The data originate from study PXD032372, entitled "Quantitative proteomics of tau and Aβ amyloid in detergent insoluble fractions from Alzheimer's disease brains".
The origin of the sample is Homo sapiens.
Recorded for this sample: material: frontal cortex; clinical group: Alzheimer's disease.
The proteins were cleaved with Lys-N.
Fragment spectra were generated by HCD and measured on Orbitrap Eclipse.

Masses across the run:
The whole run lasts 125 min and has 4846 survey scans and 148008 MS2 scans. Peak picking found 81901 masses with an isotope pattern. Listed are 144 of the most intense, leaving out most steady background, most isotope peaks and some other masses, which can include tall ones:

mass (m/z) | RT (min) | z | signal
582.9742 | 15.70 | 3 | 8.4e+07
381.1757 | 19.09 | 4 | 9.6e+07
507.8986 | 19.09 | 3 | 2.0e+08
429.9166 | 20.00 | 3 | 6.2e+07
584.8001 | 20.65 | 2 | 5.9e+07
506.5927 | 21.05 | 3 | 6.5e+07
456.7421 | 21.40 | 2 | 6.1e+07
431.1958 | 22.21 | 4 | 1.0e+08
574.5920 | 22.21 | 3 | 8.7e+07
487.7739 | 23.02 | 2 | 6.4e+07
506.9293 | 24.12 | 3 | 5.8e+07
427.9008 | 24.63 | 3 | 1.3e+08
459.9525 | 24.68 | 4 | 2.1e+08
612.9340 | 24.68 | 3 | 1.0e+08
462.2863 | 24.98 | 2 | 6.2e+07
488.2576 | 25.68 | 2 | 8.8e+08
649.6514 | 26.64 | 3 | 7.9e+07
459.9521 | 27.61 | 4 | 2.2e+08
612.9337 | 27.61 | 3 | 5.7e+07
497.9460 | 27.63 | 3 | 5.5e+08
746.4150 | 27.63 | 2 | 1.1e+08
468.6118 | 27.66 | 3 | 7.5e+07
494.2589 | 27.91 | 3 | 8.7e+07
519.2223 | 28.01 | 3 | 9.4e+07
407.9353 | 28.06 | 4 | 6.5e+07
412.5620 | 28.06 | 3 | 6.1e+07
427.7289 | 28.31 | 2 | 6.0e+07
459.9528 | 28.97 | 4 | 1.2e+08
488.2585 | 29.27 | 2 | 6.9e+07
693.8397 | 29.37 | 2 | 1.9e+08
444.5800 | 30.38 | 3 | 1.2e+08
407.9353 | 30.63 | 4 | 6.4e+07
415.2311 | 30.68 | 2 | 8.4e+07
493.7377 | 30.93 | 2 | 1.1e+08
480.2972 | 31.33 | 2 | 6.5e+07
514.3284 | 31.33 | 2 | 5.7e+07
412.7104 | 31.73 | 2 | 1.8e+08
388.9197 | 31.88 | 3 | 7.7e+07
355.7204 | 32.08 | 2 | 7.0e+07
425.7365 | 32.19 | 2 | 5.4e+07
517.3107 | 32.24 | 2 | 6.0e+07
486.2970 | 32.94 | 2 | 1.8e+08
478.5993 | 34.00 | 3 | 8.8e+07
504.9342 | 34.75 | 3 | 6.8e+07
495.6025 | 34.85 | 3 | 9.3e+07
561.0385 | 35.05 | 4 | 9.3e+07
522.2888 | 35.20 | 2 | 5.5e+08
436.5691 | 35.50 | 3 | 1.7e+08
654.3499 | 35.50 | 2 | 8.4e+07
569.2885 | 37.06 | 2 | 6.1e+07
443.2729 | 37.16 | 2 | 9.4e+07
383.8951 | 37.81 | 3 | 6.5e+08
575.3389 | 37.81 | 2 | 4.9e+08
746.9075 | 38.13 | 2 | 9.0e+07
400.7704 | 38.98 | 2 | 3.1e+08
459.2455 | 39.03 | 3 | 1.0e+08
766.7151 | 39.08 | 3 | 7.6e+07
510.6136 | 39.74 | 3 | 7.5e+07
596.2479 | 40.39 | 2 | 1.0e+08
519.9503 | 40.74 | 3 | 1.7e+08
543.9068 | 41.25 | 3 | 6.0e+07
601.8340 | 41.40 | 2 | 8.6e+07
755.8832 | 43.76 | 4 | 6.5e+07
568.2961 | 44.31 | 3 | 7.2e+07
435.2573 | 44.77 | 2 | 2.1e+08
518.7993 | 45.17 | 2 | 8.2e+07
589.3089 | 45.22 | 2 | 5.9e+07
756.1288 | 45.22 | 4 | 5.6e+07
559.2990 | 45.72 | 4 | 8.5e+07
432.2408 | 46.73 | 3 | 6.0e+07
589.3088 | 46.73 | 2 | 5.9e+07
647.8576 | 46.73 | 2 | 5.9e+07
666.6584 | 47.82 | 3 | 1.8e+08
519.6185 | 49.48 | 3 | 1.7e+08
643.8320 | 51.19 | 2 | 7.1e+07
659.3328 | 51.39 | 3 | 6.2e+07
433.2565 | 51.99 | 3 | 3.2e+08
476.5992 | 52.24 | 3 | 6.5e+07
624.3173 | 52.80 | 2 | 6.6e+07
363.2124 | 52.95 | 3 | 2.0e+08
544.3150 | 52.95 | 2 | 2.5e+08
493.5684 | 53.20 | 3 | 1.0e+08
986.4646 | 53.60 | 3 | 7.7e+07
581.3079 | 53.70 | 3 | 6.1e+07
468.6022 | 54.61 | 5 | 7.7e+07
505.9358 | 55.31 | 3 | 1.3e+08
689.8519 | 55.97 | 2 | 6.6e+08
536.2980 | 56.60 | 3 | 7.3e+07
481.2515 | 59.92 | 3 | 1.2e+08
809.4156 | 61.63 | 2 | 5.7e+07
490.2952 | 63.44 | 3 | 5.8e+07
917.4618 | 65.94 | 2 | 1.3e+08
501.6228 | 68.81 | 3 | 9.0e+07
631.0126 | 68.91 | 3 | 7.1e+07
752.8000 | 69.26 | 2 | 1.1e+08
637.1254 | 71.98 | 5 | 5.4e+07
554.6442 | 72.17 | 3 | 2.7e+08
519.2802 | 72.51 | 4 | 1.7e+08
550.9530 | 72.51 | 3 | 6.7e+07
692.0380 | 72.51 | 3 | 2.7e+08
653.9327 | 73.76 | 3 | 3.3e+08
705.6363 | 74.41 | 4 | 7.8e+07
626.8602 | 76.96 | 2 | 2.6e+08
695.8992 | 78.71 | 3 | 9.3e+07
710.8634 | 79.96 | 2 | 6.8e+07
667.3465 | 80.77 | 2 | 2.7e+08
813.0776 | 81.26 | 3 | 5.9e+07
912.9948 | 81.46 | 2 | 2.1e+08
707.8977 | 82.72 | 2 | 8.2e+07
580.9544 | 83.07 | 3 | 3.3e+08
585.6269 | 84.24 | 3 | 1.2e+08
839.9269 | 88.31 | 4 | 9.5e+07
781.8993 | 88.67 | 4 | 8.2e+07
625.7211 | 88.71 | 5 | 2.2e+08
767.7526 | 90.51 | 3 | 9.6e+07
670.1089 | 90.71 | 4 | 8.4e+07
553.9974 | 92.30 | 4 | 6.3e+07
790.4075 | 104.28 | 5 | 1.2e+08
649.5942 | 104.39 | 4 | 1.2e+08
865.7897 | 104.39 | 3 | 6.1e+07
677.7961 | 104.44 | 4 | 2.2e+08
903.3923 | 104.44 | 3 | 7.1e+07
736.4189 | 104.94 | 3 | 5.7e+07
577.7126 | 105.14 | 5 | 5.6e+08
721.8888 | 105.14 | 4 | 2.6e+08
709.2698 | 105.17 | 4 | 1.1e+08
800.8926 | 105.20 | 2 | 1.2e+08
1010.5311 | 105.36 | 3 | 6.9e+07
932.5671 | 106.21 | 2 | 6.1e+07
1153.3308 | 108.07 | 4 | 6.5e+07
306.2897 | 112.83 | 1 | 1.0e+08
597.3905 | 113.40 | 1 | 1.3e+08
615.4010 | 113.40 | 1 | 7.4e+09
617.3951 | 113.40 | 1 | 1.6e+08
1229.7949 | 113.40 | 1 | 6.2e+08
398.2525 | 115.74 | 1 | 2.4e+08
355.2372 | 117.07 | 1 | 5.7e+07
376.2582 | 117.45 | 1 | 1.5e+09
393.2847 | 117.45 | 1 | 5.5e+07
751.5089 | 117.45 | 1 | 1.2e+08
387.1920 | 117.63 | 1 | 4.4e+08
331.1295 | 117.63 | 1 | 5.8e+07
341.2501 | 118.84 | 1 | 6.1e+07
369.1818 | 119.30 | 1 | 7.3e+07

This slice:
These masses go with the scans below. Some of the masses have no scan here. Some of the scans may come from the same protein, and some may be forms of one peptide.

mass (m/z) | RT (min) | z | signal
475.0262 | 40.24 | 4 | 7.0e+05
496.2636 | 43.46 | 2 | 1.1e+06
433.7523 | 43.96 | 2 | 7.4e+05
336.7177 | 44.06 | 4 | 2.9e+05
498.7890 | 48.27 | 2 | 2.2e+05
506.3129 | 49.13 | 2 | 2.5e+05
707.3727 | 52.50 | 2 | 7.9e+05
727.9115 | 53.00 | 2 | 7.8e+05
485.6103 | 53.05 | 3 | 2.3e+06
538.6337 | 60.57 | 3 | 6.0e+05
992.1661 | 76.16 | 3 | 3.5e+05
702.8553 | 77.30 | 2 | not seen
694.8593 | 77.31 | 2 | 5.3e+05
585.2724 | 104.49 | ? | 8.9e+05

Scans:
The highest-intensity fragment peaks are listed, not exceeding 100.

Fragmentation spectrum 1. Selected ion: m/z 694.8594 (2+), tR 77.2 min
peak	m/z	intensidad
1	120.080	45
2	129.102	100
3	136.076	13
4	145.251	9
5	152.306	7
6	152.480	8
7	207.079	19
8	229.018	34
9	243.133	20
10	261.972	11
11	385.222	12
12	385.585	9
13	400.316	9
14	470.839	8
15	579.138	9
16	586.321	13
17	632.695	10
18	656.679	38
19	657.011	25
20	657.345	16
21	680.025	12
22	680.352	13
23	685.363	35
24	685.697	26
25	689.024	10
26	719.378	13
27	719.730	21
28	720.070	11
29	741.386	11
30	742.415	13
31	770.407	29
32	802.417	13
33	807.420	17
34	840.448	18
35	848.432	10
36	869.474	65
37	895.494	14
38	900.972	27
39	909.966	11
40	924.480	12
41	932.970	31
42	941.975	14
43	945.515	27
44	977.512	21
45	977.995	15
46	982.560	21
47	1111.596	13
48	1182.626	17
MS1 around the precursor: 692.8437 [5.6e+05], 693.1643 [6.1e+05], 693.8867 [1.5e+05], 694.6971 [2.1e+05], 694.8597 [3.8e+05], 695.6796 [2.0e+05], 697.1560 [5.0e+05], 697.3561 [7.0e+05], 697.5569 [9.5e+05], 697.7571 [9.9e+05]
Annotation: 207.079 (y2); 657.345 (b13²⁺); 742.415 (a8); 770.407 (b8); 869.474 (b9); 982.560 (b10); 1111.596 (b11); 1182.626 (b12)
ID: KIGEAEAAVIEAMG, strong, 90%
From: Flotillin-2 (FLOT2, Q14254)

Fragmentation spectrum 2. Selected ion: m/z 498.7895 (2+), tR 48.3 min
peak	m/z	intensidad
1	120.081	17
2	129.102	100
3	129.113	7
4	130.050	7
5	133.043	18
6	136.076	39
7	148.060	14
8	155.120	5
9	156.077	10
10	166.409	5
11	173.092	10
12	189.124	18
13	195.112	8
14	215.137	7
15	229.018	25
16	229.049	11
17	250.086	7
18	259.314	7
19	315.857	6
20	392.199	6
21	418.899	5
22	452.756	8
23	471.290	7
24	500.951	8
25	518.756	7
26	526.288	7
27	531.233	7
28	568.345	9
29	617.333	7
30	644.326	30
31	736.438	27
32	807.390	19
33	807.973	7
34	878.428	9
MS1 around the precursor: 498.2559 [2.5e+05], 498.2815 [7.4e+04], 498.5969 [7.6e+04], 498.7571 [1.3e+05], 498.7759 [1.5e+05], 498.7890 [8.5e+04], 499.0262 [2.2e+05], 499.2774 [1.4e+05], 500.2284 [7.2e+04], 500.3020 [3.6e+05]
Annotation: 130.050 (y1-H2O); 148.060 (y1); 471.290 (b5); 526.288 (y5); 568.345 (b6); 736.438 (b8)
ID: KSLAAPPALE, strong, 90%
From: Pleckstrin homology domain-containing family A member 2 (PLEKHA2, Q9HB19)

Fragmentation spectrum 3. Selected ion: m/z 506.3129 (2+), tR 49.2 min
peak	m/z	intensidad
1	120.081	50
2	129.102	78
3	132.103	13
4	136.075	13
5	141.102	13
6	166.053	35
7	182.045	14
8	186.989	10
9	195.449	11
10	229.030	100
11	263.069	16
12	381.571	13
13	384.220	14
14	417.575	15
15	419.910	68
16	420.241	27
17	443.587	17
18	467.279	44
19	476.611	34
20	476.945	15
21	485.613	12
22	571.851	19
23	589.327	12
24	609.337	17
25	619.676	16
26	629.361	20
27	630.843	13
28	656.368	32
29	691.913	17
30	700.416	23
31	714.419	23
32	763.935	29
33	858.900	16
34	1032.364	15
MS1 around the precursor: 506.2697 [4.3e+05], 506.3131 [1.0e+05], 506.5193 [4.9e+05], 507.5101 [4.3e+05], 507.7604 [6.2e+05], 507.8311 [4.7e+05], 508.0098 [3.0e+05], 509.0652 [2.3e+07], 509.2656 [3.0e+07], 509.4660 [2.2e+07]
Annotation: none
ID: none found

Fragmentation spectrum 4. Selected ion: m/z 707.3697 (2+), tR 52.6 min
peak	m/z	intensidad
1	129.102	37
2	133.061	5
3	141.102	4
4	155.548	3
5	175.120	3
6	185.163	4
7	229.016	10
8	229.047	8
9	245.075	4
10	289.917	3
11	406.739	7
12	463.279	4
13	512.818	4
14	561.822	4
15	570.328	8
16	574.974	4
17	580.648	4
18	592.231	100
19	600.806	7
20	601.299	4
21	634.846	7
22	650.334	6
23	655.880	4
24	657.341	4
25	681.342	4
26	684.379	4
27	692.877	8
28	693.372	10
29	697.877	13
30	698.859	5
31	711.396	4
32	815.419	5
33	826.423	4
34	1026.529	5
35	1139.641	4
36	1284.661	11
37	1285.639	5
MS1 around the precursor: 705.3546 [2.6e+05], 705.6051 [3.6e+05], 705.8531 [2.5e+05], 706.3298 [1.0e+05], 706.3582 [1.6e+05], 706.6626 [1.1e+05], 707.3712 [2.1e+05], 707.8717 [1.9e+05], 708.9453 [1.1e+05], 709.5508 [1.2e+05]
Annotation: 133.061 (y1); 698.859 (precursor-NH3²⁺); 815.419 (b8); 1026.529 (b10); 1285.639 (y13)
ID: KSGSLENVPNVGVN, strong, 90%
From: Biliverdin reductase A (BLVRA, P53004)

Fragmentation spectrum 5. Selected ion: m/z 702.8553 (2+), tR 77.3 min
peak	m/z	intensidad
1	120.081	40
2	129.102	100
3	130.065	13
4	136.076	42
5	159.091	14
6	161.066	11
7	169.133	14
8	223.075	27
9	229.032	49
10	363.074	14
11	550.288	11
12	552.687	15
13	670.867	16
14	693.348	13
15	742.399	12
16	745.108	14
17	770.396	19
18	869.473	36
Relative to scan 1, the neutral mass is about 15.99 Da heavier. Recurring here: scan 1's b8 and b9. Shifted by that mass: that scan's y2 to 223.075.
Annotation: 223.075 (y2); 770.396 (b8); 869.473 (b9)
ID: KIGEAEAAVIEAM[+15.9949]G, weak, 60%; other, weak, 40%
From: Flotillin-2 (FLOT2, Q14254), if the peptide is right

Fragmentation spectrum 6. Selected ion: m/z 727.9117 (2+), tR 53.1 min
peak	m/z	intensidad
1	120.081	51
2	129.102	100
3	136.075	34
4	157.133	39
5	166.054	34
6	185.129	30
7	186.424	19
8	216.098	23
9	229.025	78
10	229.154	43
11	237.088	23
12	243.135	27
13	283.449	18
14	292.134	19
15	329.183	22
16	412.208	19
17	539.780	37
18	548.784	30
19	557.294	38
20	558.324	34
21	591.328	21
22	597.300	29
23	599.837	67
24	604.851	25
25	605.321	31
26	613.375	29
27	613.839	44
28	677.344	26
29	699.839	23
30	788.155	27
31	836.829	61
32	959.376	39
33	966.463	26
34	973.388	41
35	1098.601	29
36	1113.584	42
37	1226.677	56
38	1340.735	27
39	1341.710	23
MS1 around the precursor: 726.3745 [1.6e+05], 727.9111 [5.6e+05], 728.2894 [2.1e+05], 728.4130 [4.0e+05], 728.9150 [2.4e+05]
Annotation: 229.154 (y2); 329.183 (int(SQI)); 548.784 (b10-NH3²⁺); 557.294 (b10²⁺); 605.321 (b11-NH3²⁺); 613.375 (b5); 613.839 (b11²⁺); 1098.601 (y10); 1113.584 (b10); 1226.677 (b11)
ID: KIDQKAVDSQILP, strong, 90%
From: Large ribosomal subunit protein eL6 (RPL6, Q02878)

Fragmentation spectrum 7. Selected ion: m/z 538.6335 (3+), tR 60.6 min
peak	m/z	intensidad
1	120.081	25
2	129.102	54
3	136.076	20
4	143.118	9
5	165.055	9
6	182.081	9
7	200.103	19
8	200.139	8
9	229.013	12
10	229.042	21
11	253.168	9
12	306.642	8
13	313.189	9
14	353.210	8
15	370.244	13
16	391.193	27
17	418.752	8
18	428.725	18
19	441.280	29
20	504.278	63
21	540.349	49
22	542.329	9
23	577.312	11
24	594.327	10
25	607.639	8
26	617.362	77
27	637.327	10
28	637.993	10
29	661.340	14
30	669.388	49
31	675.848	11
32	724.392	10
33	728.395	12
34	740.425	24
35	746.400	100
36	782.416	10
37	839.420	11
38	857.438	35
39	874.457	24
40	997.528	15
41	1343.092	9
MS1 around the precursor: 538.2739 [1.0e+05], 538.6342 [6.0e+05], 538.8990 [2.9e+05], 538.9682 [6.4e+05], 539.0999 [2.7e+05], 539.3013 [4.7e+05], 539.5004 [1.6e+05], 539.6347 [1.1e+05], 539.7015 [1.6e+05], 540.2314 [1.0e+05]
Annotation: 120.081 (b2-H2O²⁺); 200.103 (int(AQ)); 313.189 (int(QIA)); 370.244 (b3); 391.193 (y3); 428.725 (y7-H2O²⁺); 441.280 (b4); 504.278 (y4); 540.349 (b5); 617.362 (y5); 669.388 (b6); 728.395 (y6-H2O); 740.425 (b7); 746.400 (y6); 857.438 (y7-NH3); 874.457 (y7); 997.528 (b9)
ID: KQIAVEAQEILRTD, very strong, 99%
From: Flotillin-2 (FLOT2, Q14254)

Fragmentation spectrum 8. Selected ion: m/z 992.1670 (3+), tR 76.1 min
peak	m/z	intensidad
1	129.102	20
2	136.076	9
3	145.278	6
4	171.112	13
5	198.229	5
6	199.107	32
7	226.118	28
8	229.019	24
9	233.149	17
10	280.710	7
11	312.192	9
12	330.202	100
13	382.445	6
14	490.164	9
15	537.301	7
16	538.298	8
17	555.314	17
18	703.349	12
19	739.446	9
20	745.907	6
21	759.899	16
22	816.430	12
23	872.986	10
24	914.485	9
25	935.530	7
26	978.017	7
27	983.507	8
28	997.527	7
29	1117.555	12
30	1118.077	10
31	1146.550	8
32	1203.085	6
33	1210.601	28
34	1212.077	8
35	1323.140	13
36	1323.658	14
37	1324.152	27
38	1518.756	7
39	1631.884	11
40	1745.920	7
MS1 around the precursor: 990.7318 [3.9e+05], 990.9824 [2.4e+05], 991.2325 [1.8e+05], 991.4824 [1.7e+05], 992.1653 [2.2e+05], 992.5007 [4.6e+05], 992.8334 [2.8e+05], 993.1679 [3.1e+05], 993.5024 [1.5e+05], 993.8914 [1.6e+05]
Annotation: 129.102 (b2²⁺); 136.076 (Y immonium); 171.112 (int(AV)); 199.107 (int(PT)); 226.118 (int(PQ)); 233.149 (y2); 312.192 (y3-H2O); 330.202 (y3); 537.301 (y5-H2O); 555.314 (y5); 703.349 (b14²⁺); 739.446 (b7); 759.899 (b15²⁺); 816.430 (b16²⁺); 872.986 (b17²⁺); 1117.555 (b21²⁺); 1210.601 (b23²⁺); 1323.140 (b25²⁺); 1631.884 (b16)
ID: KKPQSAVYSTGSNGILLC[+57.0215]EAEGEPQPTI, strong, 90%
From: Neural cell adhesion molecule L1-like protein (CHL1, O00533)

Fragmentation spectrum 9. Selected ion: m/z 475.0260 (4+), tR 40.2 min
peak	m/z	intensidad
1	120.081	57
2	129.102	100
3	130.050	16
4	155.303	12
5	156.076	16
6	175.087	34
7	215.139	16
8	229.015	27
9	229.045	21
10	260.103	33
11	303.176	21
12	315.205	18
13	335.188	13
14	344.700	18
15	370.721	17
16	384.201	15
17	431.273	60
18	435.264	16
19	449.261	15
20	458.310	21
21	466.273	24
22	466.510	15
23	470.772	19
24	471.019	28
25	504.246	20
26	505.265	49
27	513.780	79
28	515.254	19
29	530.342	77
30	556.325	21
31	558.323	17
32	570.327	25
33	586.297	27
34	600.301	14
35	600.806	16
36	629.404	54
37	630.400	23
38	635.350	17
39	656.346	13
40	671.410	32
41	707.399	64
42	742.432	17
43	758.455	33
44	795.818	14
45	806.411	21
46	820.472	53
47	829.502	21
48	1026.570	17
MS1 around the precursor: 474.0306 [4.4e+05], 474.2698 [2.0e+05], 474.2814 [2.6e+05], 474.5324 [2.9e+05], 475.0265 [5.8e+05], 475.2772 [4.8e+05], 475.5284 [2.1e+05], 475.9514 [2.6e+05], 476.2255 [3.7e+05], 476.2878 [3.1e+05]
Annotation: 129.102 (y1-H2O); 315.205 (y5²⁺); 370.721 (y6-H2O²⁺); 384.201 (b6-NH3²⁺); 431.273 (y3); 449.261 (b7²⁺); 470.772 (precursor-NH3⁴⁺); 471.019 (precursor-NH3⁴⁺ isotope); 505.265 (b8-NH3²⁺); 513.780 (b8²⁺); 530.342 (y4); 570.327 (b9²⁺); 629.404 (y5); 758.455 (y6); 1026.570 (b8)
ID: KIRQEEIEIEVVQRK, strong, 90%
From: Flotillin-2 (FLOT2, Q14254)

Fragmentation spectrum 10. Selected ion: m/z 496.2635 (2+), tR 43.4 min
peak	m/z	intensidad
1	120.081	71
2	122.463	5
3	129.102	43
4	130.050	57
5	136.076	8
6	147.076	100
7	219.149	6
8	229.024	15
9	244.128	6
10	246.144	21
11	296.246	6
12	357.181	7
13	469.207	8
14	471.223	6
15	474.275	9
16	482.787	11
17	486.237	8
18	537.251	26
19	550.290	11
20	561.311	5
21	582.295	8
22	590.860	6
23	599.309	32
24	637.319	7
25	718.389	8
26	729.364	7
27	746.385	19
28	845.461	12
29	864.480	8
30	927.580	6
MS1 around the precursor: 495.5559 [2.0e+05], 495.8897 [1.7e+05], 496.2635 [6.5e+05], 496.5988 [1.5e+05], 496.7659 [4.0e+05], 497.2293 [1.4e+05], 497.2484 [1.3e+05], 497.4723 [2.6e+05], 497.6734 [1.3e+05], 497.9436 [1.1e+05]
Annotation: 120.081 (F immonium); 130.050 (y1-NH3); 147.076 (y1); 244.128 (b2); 246.144 (y2); 469.207 (b4-NH3); 471.223 (int(DQNI)); 486.237 (b4); 582.295 (b5-NH3); 599.309 (b5); 718.389 (a6); 729.364 (b6-NH3); 746.385 (b6); 845.461 (b7)
ID: KDQNIFVQ, very strong, 99%
From: Biliverdin reductase A (BLVRA, P53004)

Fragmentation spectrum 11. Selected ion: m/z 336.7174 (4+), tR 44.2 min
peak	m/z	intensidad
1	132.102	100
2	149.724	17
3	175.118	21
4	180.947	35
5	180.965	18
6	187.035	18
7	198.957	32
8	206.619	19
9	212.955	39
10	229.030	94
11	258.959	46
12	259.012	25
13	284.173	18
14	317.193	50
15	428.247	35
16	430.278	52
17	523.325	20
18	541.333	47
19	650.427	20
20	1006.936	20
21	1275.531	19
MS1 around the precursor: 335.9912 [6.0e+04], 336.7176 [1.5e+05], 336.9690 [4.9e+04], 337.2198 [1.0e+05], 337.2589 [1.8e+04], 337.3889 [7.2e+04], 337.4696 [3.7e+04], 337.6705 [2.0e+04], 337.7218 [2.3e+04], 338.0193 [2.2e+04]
Annotation: 175.118 (y1); 428.247 (b4); 523.325 (y8²⁺); 541.333 (b5)
ID: KVAELVRFLLR, strong, 85%; NVLTLLLFIARA, very weak, 10%
Another sequence also explains some of the peaks.
From: Melanoma-associated antigen 8 (MAGEA8, P43361)

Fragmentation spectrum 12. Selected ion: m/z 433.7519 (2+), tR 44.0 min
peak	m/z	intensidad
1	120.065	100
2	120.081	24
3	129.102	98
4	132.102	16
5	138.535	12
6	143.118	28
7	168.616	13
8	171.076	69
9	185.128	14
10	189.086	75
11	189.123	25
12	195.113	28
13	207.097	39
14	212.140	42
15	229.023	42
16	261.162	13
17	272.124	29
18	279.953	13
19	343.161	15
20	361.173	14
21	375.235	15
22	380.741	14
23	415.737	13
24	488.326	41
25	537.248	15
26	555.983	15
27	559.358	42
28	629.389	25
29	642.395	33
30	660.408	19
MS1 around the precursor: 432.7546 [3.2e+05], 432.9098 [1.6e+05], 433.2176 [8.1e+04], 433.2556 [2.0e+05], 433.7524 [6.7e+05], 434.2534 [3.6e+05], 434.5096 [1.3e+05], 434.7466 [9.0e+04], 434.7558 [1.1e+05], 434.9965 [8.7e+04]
Annotation: 120.065 (y1); 120.081 (F immonium); 185.128 (int(IA)); 189.086 (y2-H2O); 207.097 (y2); 361.173 (y4-H2O); 375.235 (b3); 488.326 (b4); 559.358 (b5); 642.395 (b6-H2O); 660.408 (b6)
ID: KFVIATST, very strong, 99%
From: Large ribosomal subunit protein eL6 (RPL6, Q02878)

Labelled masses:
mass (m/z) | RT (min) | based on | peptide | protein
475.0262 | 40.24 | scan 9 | KIRQEEIEIEVVQRK | FLOT2
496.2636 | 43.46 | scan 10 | KDQNIFVQ | BLVRA
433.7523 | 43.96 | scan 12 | KFVIATST | RPL6
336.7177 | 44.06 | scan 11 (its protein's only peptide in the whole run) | KVAELVRFLLR | MAGEA8 (rests on one peptide)
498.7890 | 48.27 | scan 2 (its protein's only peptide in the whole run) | KSLAAPPALE | PLEKHA2 (rests on one peptide)
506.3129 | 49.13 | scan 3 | not assigned | -
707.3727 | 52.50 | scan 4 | KSGSLENVPNVGVN | BLVRA
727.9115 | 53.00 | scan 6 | KIDQKAVDSQILP | RPL6
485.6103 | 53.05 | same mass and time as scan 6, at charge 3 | KIDQKAVDSQILP | RPL6
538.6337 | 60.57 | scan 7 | KQIAVEAQEILRTD | FLOT2
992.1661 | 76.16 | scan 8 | KKPQSAVYSTGSNGILLC[+57.0215]EAEGEPQPTI | CHL1
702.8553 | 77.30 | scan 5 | KIGEAEAAVIEAM[+15.9949]G (uncertain) | FLOT2, if the peptide is right
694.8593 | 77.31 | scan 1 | KIGEAEAAVIEAMG | FLOT2
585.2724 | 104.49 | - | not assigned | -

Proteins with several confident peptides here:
- Scans 1, 7 and 9: 3 peptides of Flotillin-2 (FLOT2, Q14254). These scans cover residues 251-279 and 321-334 of its 428 residues. Scan 5 may belong here too.
- Scans 4 and 10: 2 peptides of Biliverdin reductase A (BLVRA, P53004). These scans cover residues 234-247 and 253-260 of its 296 residues.
- Scans 6 and 12: 2 peptides of Large ribosomal subunit protein eL6 (RPL6, Q02878). These scans cover residues 192-199 and 247-259 of its 288 residues.